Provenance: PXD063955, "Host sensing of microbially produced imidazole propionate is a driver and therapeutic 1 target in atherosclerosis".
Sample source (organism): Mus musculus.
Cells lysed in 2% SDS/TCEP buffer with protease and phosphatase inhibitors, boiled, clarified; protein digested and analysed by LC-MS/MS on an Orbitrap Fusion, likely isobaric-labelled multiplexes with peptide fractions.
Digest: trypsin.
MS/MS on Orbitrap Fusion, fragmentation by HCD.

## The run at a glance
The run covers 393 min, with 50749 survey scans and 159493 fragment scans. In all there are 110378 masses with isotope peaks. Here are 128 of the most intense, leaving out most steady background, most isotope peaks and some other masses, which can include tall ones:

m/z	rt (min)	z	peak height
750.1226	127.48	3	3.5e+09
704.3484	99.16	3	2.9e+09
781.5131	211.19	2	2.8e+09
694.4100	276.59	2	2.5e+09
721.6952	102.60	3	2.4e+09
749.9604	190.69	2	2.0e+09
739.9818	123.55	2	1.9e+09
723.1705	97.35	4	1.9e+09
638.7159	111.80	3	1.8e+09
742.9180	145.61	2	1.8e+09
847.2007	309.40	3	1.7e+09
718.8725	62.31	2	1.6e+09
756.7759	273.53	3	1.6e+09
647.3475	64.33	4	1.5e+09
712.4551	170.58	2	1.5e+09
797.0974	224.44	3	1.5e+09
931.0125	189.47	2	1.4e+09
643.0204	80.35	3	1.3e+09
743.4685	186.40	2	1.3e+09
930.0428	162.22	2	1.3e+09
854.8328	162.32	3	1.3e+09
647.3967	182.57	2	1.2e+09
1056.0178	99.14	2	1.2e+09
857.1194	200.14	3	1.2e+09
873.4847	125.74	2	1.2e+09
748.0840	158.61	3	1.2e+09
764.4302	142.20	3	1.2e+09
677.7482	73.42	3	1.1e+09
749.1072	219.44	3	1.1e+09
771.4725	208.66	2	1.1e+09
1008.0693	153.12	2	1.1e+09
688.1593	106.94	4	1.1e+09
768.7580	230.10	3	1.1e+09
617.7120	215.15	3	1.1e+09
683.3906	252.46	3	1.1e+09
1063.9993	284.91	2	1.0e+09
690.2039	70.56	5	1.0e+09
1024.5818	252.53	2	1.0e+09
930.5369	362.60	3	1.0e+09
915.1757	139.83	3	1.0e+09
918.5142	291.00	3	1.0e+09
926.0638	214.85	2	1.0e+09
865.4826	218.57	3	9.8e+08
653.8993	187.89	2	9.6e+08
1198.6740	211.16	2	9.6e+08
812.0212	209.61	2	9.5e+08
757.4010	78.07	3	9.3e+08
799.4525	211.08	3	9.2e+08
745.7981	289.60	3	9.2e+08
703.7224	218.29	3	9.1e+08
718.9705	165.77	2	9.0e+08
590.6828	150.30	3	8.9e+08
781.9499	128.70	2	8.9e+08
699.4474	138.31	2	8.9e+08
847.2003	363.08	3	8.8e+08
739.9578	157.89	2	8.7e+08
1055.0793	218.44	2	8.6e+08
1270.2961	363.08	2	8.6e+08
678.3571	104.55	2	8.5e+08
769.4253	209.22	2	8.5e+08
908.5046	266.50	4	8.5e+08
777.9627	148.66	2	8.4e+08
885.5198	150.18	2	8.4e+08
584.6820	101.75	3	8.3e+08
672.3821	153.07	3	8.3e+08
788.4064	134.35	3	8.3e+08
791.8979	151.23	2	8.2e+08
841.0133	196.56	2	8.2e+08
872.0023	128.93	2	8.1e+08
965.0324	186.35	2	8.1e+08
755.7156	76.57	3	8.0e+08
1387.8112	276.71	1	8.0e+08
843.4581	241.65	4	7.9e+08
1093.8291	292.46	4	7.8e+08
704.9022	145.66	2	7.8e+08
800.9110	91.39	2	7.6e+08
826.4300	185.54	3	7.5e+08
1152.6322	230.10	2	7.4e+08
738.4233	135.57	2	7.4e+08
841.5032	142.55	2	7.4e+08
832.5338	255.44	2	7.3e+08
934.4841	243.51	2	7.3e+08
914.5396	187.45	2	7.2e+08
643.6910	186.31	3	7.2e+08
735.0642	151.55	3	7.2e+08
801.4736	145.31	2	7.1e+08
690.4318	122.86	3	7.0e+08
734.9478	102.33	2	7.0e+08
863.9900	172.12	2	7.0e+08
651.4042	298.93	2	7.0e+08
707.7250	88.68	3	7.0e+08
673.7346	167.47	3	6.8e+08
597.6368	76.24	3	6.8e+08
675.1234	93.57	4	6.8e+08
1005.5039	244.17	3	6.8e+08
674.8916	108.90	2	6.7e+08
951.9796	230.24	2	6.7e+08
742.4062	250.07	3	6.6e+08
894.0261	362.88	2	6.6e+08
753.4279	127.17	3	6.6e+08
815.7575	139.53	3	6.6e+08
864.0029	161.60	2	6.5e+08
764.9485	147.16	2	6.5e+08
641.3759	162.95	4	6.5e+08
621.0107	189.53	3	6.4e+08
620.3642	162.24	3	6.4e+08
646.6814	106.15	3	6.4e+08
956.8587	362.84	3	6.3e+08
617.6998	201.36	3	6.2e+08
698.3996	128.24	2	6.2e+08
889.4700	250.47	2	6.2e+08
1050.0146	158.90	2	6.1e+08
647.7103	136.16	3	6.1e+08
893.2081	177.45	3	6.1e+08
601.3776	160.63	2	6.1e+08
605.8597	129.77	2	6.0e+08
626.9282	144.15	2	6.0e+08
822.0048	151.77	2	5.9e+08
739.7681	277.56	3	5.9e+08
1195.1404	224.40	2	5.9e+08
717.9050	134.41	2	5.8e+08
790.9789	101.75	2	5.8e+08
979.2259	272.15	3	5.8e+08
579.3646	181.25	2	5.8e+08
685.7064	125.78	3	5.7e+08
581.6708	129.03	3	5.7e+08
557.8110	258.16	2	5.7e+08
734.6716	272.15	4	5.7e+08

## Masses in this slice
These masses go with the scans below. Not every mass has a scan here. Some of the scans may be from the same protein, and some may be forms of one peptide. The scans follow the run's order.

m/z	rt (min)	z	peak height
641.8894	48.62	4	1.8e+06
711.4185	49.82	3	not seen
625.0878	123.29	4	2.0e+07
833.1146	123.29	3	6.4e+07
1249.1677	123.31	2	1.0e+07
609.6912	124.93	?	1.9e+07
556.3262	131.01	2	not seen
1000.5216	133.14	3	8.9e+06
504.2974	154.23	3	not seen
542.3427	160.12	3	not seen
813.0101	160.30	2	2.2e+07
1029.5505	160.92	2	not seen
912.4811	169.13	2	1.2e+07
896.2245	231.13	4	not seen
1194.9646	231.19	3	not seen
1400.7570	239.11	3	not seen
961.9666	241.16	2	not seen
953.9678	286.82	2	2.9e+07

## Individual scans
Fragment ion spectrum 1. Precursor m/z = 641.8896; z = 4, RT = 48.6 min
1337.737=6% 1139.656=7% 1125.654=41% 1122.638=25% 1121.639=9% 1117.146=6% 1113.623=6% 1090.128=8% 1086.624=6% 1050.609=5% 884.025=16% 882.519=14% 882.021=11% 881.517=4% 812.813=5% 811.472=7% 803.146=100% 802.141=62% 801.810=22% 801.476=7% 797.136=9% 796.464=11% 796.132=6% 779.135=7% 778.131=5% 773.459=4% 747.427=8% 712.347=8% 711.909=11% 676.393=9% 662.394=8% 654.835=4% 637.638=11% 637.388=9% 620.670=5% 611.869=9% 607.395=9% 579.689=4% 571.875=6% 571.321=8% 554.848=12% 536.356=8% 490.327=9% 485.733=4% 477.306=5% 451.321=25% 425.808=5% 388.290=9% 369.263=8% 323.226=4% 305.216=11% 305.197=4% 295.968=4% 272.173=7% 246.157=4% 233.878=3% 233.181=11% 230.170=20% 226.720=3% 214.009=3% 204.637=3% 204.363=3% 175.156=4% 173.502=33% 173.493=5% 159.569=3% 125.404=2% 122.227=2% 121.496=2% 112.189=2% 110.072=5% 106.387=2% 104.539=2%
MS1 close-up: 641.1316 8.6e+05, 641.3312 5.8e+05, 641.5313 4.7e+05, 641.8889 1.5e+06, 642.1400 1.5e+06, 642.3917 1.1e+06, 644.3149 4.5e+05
Match: [TMTpro]-K[TMTpro]LEENEAASTK[TMTpro]K[TMTpro], 99%
Protein: SUMO-activating enzyme subunit 2 (Uba2, Q9Z1F9)
Peak assignments:
- 451.321: y1 +K[TMTpro]
- 536.356: y4++ +STK[TMTpro]
- 571.875: y5++ +A
- 607.395: y6++ +A
- 369.263: b1++ +[TMTpro]-K[TMTpro]
- 425.808: b2++ +L
- 490.327: b3++ +E
- 554.848: b4++ +E
- 611.869: b5++ +N
- 676.393: b6++ +E
- 711.909: b7++ +A
- 747.427: b8++ +A
- 637.388: precursor-H2O++++
- 637.638: precursor-NH3++++
- 305.216: tag ion

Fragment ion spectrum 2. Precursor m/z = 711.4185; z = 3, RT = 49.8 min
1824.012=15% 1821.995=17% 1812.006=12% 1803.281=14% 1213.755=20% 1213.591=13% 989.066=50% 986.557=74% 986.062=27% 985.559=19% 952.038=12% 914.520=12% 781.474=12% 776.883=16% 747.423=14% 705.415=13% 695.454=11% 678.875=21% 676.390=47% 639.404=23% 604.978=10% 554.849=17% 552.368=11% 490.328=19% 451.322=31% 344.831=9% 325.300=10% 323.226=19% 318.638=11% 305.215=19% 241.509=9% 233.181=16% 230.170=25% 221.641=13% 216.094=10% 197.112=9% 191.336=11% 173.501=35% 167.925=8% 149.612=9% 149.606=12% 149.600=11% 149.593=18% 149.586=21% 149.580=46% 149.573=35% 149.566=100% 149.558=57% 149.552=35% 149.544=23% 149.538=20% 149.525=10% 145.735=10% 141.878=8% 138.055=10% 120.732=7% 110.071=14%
Relative to scan 1, the neutral mass is about 432.30 Da lighter. Shared peaks include that scan's b3++, b4++, b6++, b8++ and y1.
Match: [TMTpro]-K[TMTpro]LEENEAASTK[TMTpro], 99%
Protein: SUMO-activating enzyme subunit 2 (Uba2, Q9Z1F9)
Peak assignments:
- 451.322: y1 +K[TMTpro]
- 552.368: y2 +T
- 639.404: y3 +S
- 781.474: y5 +AA
- 490.328: b3++ +[TMTpro]-K[TMTpro]LE
- 554.849: b4++ +E
- 676.390: b6++ +NE
- 747.423: b8++ +AA
- 705.415: precursor-H2O+++
- 305.215: tag ion

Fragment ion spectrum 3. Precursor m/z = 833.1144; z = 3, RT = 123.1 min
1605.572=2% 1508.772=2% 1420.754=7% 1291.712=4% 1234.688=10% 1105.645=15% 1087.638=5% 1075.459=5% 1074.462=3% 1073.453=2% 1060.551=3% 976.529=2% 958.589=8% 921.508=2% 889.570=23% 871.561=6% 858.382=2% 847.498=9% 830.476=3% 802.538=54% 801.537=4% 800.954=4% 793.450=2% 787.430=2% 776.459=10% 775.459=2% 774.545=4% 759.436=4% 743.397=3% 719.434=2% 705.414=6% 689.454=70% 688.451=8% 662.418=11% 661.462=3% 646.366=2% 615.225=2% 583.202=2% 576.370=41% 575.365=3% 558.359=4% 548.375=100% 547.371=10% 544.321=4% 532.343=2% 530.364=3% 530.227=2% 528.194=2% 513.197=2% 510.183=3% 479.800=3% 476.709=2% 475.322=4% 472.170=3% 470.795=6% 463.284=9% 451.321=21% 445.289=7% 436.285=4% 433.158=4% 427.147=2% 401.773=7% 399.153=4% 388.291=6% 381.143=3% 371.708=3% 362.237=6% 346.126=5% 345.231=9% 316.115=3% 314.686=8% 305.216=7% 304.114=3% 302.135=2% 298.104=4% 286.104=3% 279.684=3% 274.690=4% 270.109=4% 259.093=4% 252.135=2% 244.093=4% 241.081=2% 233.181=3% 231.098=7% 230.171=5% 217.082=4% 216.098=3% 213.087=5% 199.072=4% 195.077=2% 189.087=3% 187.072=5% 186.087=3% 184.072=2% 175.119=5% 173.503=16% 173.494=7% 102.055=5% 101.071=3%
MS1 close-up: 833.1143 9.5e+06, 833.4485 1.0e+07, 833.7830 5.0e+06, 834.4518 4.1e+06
Match: [TMTpro]-GTILISSEEGETEANNPK[TMTpro], 99%
Protein: SUMO-activating enzyme subunit 2 (Uba2, Q9Z1F9)
Peak assignments:
- 451.321: y1 +K[TMTpro]
- 548.375: y2 +P
- 274.690: y2++
- 662.418: y3 +N
- 776.459: y4 +N
- 847.498: y5 +A
- 362.237: b1 +[TMTpro]-G
- 463.284: b2 +T
- 576.370: b3 +I
- 689.454: b4 +L
- 802.538: b5 +I
- 889.570: b6 +S
- 1105.645: b8 +SE
- 1234.688: b9 +E
- 1291.712: b10 +G
- 1420.754: b11 +E
- 530.364: y2-H2O
- 759.436: y4-NH3
- 830.476: y5-NH3
- 558.359: b3-H2O
- 871.561: b6-H2O
- 958.589: b7-H2O
- 1087.638: b8-H2O
- 661.462: a4
- 774.545: a5
- 186.087: int(AN)
- 187.072: int(EG)
- 189.087: int(SE-CO)
- 199.072: int(SE-H2O)
- 213.087: int(ET-H2O)
- 217.082: int(SE)
- 231.098: int(ET)
- 241.081: int(EE-H2O)
- 259.093: int(EE)
- 286.104: int(SSE-H2O)
- 298.104: int(EEG-H2O)
- 302.135: int(TEA)
- 304.114: int(SSE)
- 316.115: int(EEG)
- 346.126: int(SEE)
- 433.158: int(SSEE)
- 102.055: immonium E
- 305.216: tag ion

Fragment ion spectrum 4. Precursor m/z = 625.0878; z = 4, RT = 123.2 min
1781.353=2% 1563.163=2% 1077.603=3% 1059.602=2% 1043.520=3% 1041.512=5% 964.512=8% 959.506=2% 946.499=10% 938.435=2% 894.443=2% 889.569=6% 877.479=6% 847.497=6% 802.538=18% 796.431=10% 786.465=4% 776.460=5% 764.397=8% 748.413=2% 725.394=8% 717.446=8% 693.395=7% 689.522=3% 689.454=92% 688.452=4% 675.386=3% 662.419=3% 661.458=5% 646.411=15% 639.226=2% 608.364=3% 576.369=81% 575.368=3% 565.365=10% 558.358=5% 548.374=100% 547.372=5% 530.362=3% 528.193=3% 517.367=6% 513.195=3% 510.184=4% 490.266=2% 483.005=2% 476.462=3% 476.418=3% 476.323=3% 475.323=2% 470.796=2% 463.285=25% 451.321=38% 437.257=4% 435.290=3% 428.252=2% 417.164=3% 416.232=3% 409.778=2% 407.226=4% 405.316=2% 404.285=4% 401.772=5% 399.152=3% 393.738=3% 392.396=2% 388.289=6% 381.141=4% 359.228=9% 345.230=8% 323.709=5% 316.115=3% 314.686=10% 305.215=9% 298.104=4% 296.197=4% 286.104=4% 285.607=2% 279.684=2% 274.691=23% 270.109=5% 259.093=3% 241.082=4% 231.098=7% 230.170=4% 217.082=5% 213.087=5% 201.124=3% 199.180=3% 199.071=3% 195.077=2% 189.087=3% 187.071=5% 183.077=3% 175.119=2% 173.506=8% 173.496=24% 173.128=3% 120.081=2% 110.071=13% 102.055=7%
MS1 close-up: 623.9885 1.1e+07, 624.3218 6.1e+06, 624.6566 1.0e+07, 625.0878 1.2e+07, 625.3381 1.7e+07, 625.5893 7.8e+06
Same neutral mass as scan 3, in a different charge state and at about the same time. Shared peaks include that scan's b5, b6, y1, y2, y2++, y3, y4 and y5.
Match: [TMTpro]-GTILISSEEGETEANNPK[TMTpro], 99%
Protein: SUMO-activating enzyme subunit 2 (Uba2, Q9Z1F9)
Peak assignments:
- 451.321: y1 +K[TMTpro]
- 548.374: y2 +P
- 274.691: y2++
- 662.419: y3 +N
- 776.460: y4 +N
- 847.497: y5 +A
- 463.285: b2 +[TMTpro]-GT
- 576.369: b3 +I
- 689.454: b4 +L
- 802.538: b5 +I
- 889.569: b6 +S
- 530.362: y2-H2O
- 959.506: y6-NH3
- 558.358: b3-H2O
- 435.290: a2
- 661.458: a4
- 173.128: int(IS-CO)
- 187.071: int(EG)
- 189.087: int(SE-CO)
- 199.071: int(SE-H2O)
- 201.124: int(IS)
- 213.087: int(ET-H2O)
- 217.082: int(SE)
- 231.098: int(ET)
- 241.082: int(EE-H2O)
- 259.093: int(EE)
- 298.104: int(EEG-H2O)
- 316.115: int(EEG)
- 417.164: int(EGET)
- 102.055: immonium E
- 305.215: tag ion
Likely interfering peptide: [TMTpro]-VLEAC[Carbamidomethyl]SIAC[Carbamidomethyl]NK[TMTpro] [z=3] - b2 517.367, y2 565.365, b3 646.411, b4 717.446, y3 725.394, y4 796.431, b5 877.479, b6 964.512, b7 1077.603

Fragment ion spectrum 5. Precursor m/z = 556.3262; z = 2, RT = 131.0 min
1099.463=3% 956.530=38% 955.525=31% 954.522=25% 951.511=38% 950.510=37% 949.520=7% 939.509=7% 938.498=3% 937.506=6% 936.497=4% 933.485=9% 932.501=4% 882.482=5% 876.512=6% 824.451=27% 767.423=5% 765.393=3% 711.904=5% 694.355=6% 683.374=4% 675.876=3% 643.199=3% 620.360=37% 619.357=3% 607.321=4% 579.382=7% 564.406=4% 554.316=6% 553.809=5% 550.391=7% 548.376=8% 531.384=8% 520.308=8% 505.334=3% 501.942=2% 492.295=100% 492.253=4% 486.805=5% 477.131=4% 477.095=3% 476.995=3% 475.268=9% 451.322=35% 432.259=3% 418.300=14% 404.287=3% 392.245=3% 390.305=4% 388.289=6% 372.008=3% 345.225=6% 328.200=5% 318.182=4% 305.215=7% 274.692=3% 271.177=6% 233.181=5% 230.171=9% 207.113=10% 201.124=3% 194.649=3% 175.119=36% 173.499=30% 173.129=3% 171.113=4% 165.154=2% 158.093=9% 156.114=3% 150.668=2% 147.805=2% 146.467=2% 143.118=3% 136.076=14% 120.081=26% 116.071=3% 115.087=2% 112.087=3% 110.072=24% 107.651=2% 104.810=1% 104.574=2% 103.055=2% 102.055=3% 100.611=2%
Match: [TMTpro]-LSDFGIR, 99%
Protein: SUMO-activating enzyme subunit 2 (Uba2, Q9Z1F9)
Peak assignments:
- 175.119: y1 +R
- 345.225: y3 +GI
- 492.295: y4 +F
- 607.321: y5 +D
- 694.355: y6 +S
- 418.300: b1 +[TMTpro]-L
- 505.334: b2 +S
- 620.360: b3 +D
- 767.423: b4 +F
- 824.451: b5 +G
- 158.093: y1-NH3
- 271.177: y2-NH3
- 328.200: y3-NH3
- 475.268: y4-NH3
- 390.305: a1
- 318.182: int(FGI)
- 112.087: immonium R-NH3
- 120.081: immonium F
- 305.215: tag ion

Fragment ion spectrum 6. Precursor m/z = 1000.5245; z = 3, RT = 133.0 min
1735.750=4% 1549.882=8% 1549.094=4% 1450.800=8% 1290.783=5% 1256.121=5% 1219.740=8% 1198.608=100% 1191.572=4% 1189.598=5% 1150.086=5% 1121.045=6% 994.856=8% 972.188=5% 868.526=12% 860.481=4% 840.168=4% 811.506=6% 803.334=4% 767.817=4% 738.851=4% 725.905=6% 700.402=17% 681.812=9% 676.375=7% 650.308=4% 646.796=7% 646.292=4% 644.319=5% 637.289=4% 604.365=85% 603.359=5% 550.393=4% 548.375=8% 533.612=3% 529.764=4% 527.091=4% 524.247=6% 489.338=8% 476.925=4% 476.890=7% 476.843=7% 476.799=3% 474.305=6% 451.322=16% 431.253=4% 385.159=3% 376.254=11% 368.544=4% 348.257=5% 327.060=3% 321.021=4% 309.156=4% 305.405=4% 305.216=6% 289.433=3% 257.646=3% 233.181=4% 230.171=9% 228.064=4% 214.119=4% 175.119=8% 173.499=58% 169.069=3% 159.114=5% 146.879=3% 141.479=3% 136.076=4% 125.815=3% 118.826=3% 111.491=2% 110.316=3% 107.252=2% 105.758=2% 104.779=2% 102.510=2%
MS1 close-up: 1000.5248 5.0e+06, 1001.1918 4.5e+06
Match: [TMTpro]-ALDPPNTNC[Carbamidomethyl]YVC[Carbamidomethyl]ASK[TMTpro]PEVTVR, 99%
Protein: SUMO-activating enzyme subunit 2 (Uba2, Q9Z1F9)
Peak assignments:
- 175.119: y1 +R
- 474.305: y4 +VTV
- 700.402: y6 +PE
- 1219.740: y8 +SK[TMTpro]
- 1290.783: y9 +A
- 1450.800: y10 +C[Carbamidomethyl]
- 725.905: y10++
- 1549.882: y11 +V
- 1150.086: y17++
- 1198.608: y18++ +P
- 1256.121: y19++ +D
- 376.254: b1 +[TMTpro]-A
- 489.338: b2 +L
- 604.365: b3 +D
- 1189.598: y18-H2O++
- 348.257: a1
- 994.856: precursor-NH3+++
- 309.156: int(PPN)
- 524.247: int(PPNTN)
- 136.076: immonium Y
- 305.216: tag ion

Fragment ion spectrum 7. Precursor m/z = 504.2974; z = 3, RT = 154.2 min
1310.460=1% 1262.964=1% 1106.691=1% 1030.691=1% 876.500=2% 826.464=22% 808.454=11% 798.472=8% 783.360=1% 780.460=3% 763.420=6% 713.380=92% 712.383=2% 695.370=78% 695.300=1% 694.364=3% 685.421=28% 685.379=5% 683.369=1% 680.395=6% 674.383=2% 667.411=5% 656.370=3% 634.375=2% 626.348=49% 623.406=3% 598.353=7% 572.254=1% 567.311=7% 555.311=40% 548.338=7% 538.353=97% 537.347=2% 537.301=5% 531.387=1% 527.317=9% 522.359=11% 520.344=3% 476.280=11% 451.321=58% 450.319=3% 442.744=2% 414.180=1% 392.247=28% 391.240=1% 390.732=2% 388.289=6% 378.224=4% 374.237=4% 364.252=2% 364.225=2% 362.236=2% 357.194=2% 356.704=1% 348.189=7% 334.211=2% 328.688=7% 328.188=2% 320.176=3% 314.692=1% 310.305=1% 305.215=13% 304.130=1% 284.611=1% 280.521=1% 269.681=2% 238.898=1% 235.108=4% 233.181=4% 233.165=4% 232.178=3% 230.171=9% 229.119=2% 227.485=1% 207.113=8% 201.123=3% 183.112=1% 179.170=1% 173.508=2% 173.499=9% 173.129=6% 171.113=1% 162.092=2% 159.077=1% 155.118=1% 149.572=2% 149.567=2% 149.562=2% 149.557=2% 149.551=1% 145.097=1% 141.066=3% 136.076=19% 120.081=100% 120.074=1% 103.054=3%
Match: [TMTpro]-SYASLFSK[TMTpro], 99%
Protein: SUMO-activating enzyme subunit 2 (Uba2, Q9Z1F9)
Peak assignments:
- 451.321: y1 +K[TMTpro]
- 538.353: y2 +S
- 269.681: y2++
- 685.421: y3 +F
- 392.247: b1 +[TMTpro]-S
- 555.311: b2 +Y
- 626.348: b3 +A
- 713.380: b4 +S
- 826.464: b5 +L
- 520.344: y2-H2O
- 667.411: y3-H2O
- 334.211: y3-H2O++
- 391.240: y4-NH3++
- 537.301: b2-H2O
- 695.370: b4-H2O
- 808.454: b5-H2O
- 364.252: a1
- 527.317: a2
- 598.353: a3
- 798.472: a5
- 141.066: int(AS-H2O)
- 159.077: int(AS)
- 173.129: int(SL-CO)
- 183.112: int(SL-H2O)
- 201.123: int(SL)
- 207.113: int(YA-CO)
- 235.108: int(YA)
- 120.081: immonium F
- 136.076: immonium Y
- 305.215: tag ion

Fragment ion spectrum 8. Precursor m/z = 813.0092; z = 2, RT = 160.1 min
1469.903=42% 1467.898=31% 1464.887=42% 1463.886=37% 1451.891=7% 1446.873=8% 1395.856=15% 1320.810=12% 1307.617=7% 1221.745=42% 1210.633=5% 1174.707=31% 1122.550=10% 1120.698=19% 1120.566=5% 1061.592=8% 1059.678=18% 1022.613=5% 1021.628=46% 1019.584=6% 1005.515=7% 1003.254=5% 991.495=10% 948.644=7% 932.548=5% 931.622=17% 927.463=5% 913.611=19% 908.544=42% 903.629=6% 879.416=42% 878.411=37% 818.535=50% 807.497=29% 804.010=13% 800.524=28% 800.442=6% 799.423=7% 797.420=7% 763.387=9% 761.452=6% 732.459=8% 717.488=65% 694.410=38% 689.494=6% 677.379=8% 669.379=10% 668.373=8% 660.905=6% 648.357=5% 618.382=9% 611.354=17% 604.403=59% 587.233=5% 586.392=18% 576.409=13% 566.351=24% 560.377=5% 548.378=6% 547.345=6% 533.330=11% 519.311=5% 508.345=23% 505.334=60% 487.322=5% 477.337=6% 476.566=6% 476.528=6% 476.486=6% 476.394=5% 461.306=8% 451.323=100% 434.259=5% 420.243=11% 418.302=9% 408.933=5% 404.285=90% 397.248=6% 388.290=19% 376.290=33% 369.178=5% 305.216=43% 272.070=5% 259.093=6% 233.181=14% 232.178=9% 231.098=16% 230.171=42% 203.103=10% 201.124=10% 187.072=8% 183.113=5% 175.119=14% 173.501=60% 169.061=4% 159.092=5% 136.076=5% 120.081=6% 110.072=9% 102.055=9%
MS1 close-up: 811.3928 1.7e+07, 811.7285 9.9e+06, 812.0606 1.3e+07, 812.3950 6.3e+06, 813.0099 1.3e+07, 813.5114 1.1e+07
Match: [TMTpro]-VTVLTLQDK[TMTpro], 99%
Protein: SUMO-activating enzyme subunit 2 (Uba2, Q9Z1F9)
Peak assignments:
- 451.323: y1 +K[TMTpro]
- 566.351: y2 +D
- 694.410: y3 +Q
- 807.497: y4 +L
- 908.544: y5 +T
- 1021.628: y6 +L
- 1120.698: y7 +V
- 1221.745: y8 +T
- 404.285: b1 +[TMTpro]-V
- 505.334: b2 +T
- 604.403: b3 +V
- 717.488: b4 +L
- 818.535: b5 +T
- 931.622: b6 +L
- 1059.678: b7 +Q
- 1174.707: b8 +D
- 677.379: y3-NH3
- 487.322: b2-H2O
- 586.392: b3-H2O
- 800.524: b5-H2O
- 913.611: b6-H2O
- 376.290: a1
- 477.337: a2
- 576.409: a3
- 689.494: a4
- 903.629: a6
- 804.010: precursor-H2O++
- 183.113: int(TV-H2O)
- 201.124: int(TV)
- 305.216: tag ion

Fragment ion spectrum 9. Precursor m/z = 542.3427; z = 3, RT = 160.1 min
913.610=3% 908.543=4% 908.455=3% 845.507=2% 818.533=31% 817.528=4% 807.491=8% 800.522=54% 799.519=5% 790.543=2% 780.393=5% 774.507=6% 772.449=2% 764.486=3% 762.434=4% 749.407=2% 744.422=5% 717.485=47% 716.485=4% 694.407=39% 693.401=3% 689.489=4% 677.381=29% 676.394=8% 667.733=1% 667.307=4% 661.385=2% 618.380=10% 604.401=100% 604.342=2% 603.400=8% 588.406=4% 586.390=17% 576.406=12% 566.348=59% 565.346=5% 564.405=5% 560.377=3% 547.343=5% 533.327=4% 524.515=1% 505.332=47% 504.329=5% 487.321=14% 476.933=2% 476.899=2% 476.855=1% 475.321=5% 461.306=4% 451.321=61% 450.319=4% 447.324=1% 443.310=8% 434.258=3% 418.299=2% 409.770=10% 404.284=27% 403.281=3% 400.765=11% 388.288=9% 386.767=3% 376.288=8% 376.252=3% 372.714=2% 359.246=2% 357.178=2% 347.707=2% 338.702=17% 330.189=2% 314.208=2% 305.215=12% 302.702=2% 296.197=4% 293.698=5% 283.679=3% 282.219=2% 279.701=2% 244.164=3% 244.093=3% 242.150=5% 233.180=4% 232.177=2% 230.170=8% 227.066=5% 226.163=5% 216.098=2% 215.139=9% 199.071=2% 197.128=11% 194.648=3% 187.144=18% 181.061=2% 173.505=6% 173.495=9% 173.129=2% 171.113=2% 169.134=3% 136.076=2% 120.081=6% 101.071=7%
The same neutral mass as scan 8, at another charge and at about the same time. Shared peaks include that scan's b3, b4, b5, y1, y2, y3, y4 and y5.
Match: [TMTpro]-VTVLTLQDK[TMTpro], 99%
Protein: SUMO-activating enzyme subunit 2 (Uba2, Q9Z1F9)
Peak assignments:
- 451.321: y1 +K[TMTpro]
- 226.163: y1++
- 566.348: y2 +D
- 283.679: y2++
- 694.407: y3 +Q
- 347.707: y3++
- 807.491: y4 +L
- 908.543: y5 +T
- 404.284: b1 +[TMTpro]-V
- 505.332: b2 +T
- 604.401: b3 +V
- 717.485: b4 +L
- 818.533: b5 +T
- 676.394: y3-H2O
- 677.381: y3-NH3
- 338.702: y3-H2O++
- 487.321: b2-H2O
- 586.390: b3-H2O
- 800.522: b5-H2O
- 913.610: b6-H2O
- 376.288: a1
- 576.406: a3
- 689.489: a4
- 790.543: a5
- 187.144: int(LT-CO)
- 197.128: int(LT-H2O)
- 215.139: int(LT)
- 216.098: int(QD-CO)
- 242.150: int(LQ)
- 244.093: int(QD)
- 296.197: int(TVL-H2O)
- 314.208: int(TVL)
- 357.178: int(LQD)
- 101.071: immonium Q
- 305.215: tag ion

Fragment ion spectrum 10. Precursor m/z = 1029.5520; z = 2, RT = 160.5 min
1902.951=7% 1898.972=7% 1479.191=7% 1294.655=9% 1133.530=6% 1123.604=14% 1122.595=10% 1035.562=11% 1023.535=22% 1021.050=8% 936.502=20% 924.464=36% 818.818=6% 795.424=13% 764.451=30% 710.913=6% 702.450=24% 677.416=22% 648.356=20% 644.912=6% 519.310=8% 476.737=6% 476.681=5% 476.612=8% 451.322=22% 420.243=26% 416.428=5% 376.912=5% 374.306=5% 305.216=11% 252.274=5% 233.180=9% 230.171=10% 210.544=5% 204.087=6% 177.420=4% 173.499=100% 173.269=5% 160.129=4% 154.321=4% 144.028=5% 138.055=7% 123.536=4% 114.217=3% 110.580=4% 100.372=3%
Match: [TMTpro]-DVEFEVVGDSPEK[TMTpro], 99%
Protein: SUMO-activating enzyme subunit 2 (Uba2, Q9Z1F9)
Peak assignments:
- 451.322: y1 +K[TMTpro]
- 677.416: y3 +PE
- 764.451: y4 +S
- 936.502: y6 +GD
- 1035.562: y7 +V
- 420.243: b1 +[TMTpro]-D
- 519.310: b2 +V
- 648.356: b3 +E
- 795.424: b4 +F
- 924.464: b5 +E
- 1023.535: b6 +V
- 1122.595: b7 +V
- 1294.655: b9 +GD
- 305.216: tag ion
- 1123.604: b7 13C

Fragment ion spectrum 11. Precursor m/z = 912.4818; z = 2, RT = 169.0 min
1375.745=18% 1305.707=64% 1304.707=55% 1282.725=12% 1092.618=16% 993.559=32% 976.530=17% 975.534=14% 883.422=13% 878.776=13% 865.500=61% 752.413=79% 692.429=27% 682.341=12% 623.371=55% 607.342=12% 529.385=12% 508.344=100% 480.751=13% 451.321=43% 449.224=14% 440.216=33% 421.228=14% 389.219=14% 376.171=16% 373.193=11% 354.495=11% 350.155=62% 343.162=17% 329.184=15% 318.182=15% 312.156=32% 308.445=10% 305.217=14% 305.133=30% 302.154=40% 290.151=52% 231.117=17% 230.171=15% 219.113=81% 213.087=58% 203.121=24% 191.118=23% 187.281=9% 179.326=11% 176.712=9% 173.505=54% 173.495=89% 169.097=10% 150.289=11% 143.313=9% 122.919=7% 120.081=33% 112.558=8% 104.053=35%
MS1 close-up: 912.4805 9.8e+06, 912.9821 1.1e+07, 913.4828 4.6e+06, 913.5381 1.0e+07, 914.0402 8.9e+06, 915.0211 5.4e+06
Match: FAMVAPDVQIEDGK[TMTpro], 99%
Protein: SUMO-activating enzyme subunit 2 (Uba2, Q9Z1F9)
Peak assignments:
- 451.321: y1 +K[TMTpro]
- 508.344: y2 +G
- 623.371: y3 +D
- 752.413: y4 +E
- 865.500: y5 +I
- 993.559: y6 +Q
- 1092.618: y7 +V
- 1304.707: y9 +PD
- 1375.745: y10 +A
- 219.113: b2 +FA
- 350.155: b3 +M
- 449.224: b4 +V
- 976.530: y6-NH3
- 191.118: a2
- 421.228: a4
- 169.097: int(AP)
- 203.121: int(MV-CO)
- 213.087: int(PD)
- 231.117: int(MV)
- 302.154: int(AMV)
- 312.156: int(PDV)
- 343.162: int(DVQ)
- 373.193: int(AMVA)
- 440.216: int(PDVQ)
- 682.341: int(PDVQIE)
- 104.053: immonium M
- 120.081: immonium F
- 305.217: tag ion
- 1305.707: y9 13C

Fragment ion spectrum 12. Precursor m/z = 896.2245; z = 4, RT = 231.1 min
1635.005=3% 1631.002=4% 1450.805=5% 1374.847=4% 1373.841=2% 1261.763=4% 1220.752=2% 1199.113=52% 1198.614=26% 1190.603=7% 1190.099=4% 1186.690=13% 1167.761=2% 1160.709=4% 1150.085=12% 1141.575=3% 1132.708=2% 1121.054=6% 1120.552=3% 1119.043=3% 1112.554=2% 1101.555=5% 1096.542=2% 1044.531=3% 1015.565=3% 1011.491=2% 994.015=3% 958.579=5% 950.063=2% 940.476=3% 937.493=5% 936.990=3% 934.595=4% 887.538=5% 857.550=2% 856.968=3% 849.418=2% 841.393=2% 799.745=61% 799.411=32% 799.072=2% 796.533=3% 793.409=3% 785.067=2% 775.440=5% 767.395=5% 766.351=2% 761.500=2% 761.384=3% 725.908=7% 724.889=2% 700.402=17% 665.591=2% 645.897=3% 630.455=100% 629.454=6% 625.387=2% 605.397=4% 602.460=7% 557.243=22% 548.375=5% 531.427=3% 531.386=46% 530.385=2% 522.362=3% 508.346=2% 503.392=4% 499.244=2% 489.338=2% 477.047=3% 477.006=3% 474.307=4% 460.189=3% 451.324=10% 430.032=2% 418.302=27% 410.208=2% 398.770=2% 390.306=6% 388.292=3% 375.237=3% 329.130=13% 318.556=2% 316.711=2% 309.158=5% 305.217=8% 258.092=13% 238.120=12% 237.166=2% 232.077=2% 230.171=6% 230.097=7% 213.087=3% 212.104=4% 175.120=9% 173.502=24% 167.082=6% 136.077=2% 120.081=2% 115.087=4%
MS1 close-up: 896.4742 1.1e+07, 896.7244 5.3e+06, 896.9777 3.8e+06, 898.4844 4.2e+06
Against scan 6, this peptide measures about 582.32 Da heavier. Recurring here: scan 6's y1, y4, y6, y10, y10++, y17++ and y18++. Moved by the same mass: that scan's b1 to 958.579 (b6 here), b3 to 1186.690 (b8 here).
Match: [TMTpro]-LLVPC[Carbamidomethyl]ALDPPNTNC[Carbamidomethyl]YVC[Carbamidomethyl]ASK[TMTpro]PEVTVR, 99%
Protein: SUMO-activating enzyme subunit 2 (Uba2, Q9Z1F9)
Peak assignments:
- 175.120: y1 +R
- 375.237: y3 +TV
- 474.307: y4 +V
- 700.402: y6 +PE
- 1132.708: y7 +K[TMTpro]
- 645.897: y9++ +AS
- 1450.805: y10 +C[Carbamidomethyl]
- 725.908: y10++
- 775.440: y11++ +V
- 856.968: y12++ +Y
- 936.990: y13++ +C[Carbamidomethyl]
- 994.015: y14++ +N
- 1044.531: y15++ +T
- 1101.555: y16++ +N
- 1150.085: y17++ +P
- 1198.614: y18++ +P
- 799.411: y18+++
- 418.302: b1 +[TMTpro]-L
- 531.386: b2 +L
- 630.455: b3 +V
- 887.538: b5 +PC[Carbamidomethyl]
- 958.579: b6 +A
- 1186.690: b8 +LD
- 1141.575: y17-NH3++
- 1190.099: y18-NH3++
- 390.306: a1
- 503.392: a2
- 602.460: a3
- 212.104: int(PN)
- 213.087: int(DP)
- 230.097: int(PC[Carbamidomethyl]-CO)
- 232.077: int(C[Carbamidomethyl]A)
- 258.092: int(PC[Carbamidomethyl])
- 309.158: int(PPN)
- 329.130: int(PC[Carbamidomethyl]A)
- 410.208: int(PPNT)
- 460.189: int(C[Carbamidomethyl]ALD)
- 557.243: int(PC[Carbamidomethyl]ALD)
- 136.077: immonium Y
- 305.217: tag ion
- 799.745: y18+++ 13C
- 937.493: y13++ 13C
- 1190.603: y18-NH3++ 13C
- 1199.113: y18++ 13C

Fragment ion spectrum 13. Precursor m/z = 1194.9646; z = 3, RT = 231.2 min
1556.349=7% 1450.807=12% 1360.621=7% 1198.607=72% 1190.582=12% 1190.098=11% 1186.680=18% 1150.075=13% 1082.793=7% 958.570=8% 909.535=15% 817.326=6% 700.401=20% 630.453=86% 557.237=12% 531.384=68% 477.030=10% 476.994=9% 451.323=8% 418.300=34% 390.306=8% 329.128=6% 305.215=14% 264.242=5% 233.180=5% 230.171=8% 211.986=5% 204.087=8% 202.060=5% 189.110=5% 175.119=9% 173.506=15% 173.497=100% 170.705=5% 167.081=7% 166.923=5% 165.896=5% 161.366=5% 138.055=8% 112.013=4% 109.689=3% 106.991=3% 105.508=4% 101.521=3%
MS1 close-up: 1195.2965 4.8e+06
Match: [TMTpro]-LLVPC[Carbamidomethyl]ALDPPNTNC[Carbamidomethyl]YVC[Carbamidomethyl]ASK[TMTpro]PEVTVR via the M+1 peak, 90%
Protein: SUMO-activating enzyme subunit 2 (Uba2, Q9Z1F9)
Peak assignments:
- 175.119: y1 +R
- 700.401: y6
- 1450.807: y10
- 1150.075: y17++
- 1198.607: y18++ +P
- 418.300: b1 +[TMTpro]-L
- 531.384: b2 +L
- 630.453: b3 +V
- 958.570: b6 +PC[Carbamidomethyl]A
- 1186.680: b8 +LD
- 1190.098: y18-NH3++
- 390.306: a1
- 329.128: int(PC[Carbamidomethyl]A)
- 557.237: int(PC[Carbamidomethyl]ALD)
- 305.215: tag ion

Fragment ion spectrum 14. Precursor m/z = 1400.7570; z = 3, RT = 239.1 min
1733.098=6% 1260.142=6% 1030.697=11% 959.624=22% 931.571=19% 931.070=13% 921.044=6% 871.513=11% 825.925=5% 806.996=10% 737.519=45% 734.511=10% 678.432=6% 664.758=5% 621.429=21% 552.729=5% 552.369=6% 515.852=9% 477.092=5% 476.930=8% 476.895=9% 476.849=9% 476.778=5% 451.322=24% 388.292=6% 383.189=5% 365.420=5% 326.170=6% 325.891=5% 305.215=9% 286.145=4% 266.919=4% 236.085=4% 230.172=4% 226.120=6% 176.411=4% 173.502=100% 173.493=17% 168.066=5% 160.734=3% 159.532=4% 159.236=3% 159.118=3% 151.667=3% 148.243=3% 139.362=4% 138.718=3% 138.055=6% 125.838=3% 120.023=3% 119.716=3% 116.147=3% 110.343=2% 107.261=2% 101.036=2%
Match: [TMTpro]-K[TMTpro]PPVPLDWAEVQSQGEANADQQNEPQLGLK[TMTpro] via the M+1 peak, 75%
Protein: SUMO-activating enzyme subunit 2 (Uba2, Q9Z1F9), if the peptide is right
Peak assignments:
- 451.322: y1 +K[TMTpro]
- 621.429: y3 +GL
- 734.511: y4 +L
- 959.624: y6 +PQ
- 737.519: b1 +[TMTpro]-K[TMTpro]
- 1030.697: b4 +PPV
- 515.852: b4++
- 678.432: b7++ +PLD
- 806.996: b9++ +WA
- 871.513: b10++ +E
- 921.044: b11++ +V
- 326.170: int(PLD)
- 305.215: tag ion

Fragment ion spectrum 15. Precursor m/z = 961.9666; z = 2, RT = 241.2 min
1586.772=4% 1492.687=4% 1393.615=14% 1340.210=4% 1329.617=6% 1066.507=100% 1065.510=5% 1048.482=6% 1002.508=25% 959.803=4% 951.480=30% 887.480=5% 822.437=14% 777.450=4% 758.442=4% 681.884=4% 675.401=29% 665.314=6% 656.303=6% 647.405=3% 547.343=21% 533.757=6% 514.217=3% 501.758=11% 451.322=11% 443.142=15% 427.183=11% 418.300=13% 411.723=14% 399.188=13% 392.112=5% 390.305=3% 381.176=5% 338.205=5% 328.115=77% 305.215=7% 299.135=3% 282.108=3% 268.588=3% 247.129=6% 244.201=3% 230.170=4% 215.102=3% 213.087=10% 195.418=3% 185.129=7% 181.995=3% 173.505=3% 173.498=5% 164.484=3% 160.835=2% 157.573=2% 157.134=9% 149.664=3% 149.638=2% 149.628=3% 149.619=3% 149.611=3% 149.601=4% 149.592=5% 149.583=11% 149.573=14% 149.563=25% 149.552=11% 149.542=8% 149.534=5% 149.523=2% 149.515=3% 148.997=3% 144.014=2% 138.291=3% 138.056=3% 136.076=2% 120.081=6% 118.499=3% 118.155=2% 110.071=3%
Match: [TMTpro]-LEQM[Oxidation]EDPDDVIALD, 99%
Protein: SUMO-activating enzyme subunit 2 (Uba2, Q9Z1F9)
Peak assignments:
- 247.129: y2 +LD
- 418.300: b1 +[TMTpro]-L
- 547.343: b2 +E
- 675.401: b3 +Q
- 822.437: b4 +M[Oxidation]
- 951.480: b5 +E
- 1066.507: b6 +D
- 1393.615: b9 +PDD
- 1492.687: b10 +V
- 758.442: b4-CH4SO
- 887.480: b5-CH4SO
- 1002.508: b6-CH4SO
- 1329.617: b9-CH4SO
- 390.305: a1
- 647.405: a3
- 328.115: int(DPD)
- 392.112: int(M[Oxidation]ED)
- 427.183: int(PDDV)
- 443.142: int(DPDD)
- 305.215: tag ion

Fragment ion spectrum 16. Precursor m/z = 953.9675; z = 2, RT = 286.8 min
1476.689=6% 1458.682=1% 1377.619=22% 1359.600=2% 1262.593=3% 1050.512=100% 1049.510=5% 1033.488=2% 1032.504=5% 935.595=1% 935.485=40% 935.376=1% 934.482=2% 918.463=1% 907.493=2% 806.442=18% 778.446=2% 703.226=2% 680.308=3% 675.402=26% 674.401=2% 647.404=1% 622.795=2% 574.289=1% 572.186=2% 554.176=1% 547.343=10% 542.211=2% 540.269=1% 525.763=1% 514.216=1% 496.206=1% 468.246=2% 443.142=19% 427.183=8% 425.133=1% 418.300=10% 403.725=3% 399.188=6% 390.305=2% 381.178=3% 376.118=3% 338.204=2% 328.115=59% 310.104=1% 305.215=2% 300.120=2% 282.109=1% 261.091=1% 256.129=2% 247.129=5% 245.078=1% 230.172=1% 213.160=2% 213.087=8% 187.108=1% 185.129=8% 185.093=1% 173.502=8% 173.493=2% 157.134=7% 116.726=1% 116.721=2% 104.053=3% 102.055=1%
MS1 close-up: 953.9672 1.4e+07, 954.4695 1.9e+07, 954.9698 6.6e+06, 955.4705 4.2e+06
Against scan 15, the neutral mass is about 16.00 Da lighter. The peaks in common include that scan's b1, b2, b3 and y2. Shifted by that mass: that scan's b4 to 806.442, b5 to 935.485, b6 to 1050.512, b9 to 1377.619, b10 to 1476.689.
Match: [TMTpro]-LEQMEDPDDVIALD, 99%
Protein: SUMO-activating enzyme subunit 2 (Uba2, Q9Z1F9)
Peak assignments:
- 247.129: y2 +LD
- 418.300: b1 +[TMTpro]-L
- 547.343: b2 +E
- 675.402: b3 +Q
- 806.442: b4 +M
- 935.485: b5 +E
- 1050.512: b6 +D
- 1262.593: b8 +PD
- 1377.619: b9 +D
- 1476.689: b10 +V
- 918.463: b5-NH3
- 1032.504: b6-H2O
- 1033.488: b6-NH3
- 1359.600: b9-H2O
- 1458.682: b10-H2O
- 390.305: a1
- 647.404: a3
- 778.446: a4
- 907.493: a5
- 157.134: int(IA-CO)
- 185.093: int(DP-CO)
- 185.129: int(IA)
- 213.087: int(DP)
- 213.160: int(VI)
- 245.078: int(ED)
- 261.091: int(ME)
- 328.115: int(DPD)
- 376.118: int(MED)
- 427.183: int(PDDV)
- 443.142: int(DPDD)
- 540.269: int(PDDVI)
- 102.055: immonium E
- 104.053: immonium M
- 305.215: tag ion

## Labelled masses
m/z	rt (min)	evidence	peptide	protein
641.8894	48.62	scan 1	[TMTpro]-K[TMTpro]LEENEAASTK[TMTpro]K[TMTpro]	Uba2
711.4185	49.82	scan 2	[TMTpro]-K[TMTpro]LEENEAASTK[TMTpro]	Uba2
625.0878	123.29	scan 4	[TMTpro]-GTILISSEEGETEANNPK[TMTpro]	Uba2
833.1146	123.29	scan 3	[TMTpro]-GTILISSEEGETEANNPK[TMTpro]	Uba2
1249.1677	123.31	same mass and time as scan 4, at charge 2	[TMTpro]-GTILISSEEGETEANNPK[TMTpro]	Uba2
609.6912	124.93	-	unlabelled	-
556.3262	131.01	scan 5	[TMTpro]-LSDFGIR	Uba2
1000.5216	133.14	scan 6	[TMTpro]-ALDPPNTNC[Carbamidomethyl]YVC[Carbamidomethyl]ASK[TMTpro]PEVTVR	Uba2
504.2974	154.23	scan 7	[TMTpro]-SYASLFSK[TMTpro]	Uba2
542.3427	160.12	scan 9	[TMTpro]-VTVLTLQDK[TMTpro]	Uba2
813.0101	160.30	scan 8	[TMTpro]-VTVLTLQDK[TMTpro]	Uba2
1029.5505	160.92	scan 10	[TMTpro]-DVEFEVVGDSPEK[TMTpro]	Uba2
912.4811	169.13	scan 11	FAMVAPDVQIEDGK[TMTpro]	Uba2
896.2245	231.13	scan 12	[TMTpro]-LLVPC[Carbamidomethyl]ALDPPNTNC[Carbamidomethyl]YVC[Carbamidomethyl]ASK[TMTpro]PEVTVR	Uba2
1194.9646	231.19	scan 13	[TMTpro]-LLVPC[Carbamidomethyl]ALDPPNTNC[Carbamidomethyl]YVC[Carbamidomethyl]ASK[TMTpro]PEVTVR via the M+1 peak	Uba2
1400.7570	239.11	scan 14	[TMTpro]-K[TMTpro]PPVPLDWAEVQSQGEANADQQNEPQLGLK[TMTpro] via the M+1 peak (uncertain)	Uba2, if the peptide is right
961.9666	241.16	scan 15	[TMTpro]-LEQM[Oxidation]EDPDDVIALD	Uba2
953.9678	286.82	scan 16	[TMTpro]-LEQMEDPDDVIALD	Uba2

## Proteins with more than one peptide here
- Scans 1, 2, 3, 4, 5, 6, 7, 8, 9, 10, 11, 12, 13, 15 and 16: 11 peptides of SUMO-activating enzyme subunit 2 (Uba2, Q9Z1F9). These scans cover residues 315-322, 426-451, 457-465, 471-502, 504-510, 539-551, 611-622 and 625-638 of its 638 residues. Scan 14 may belong here too.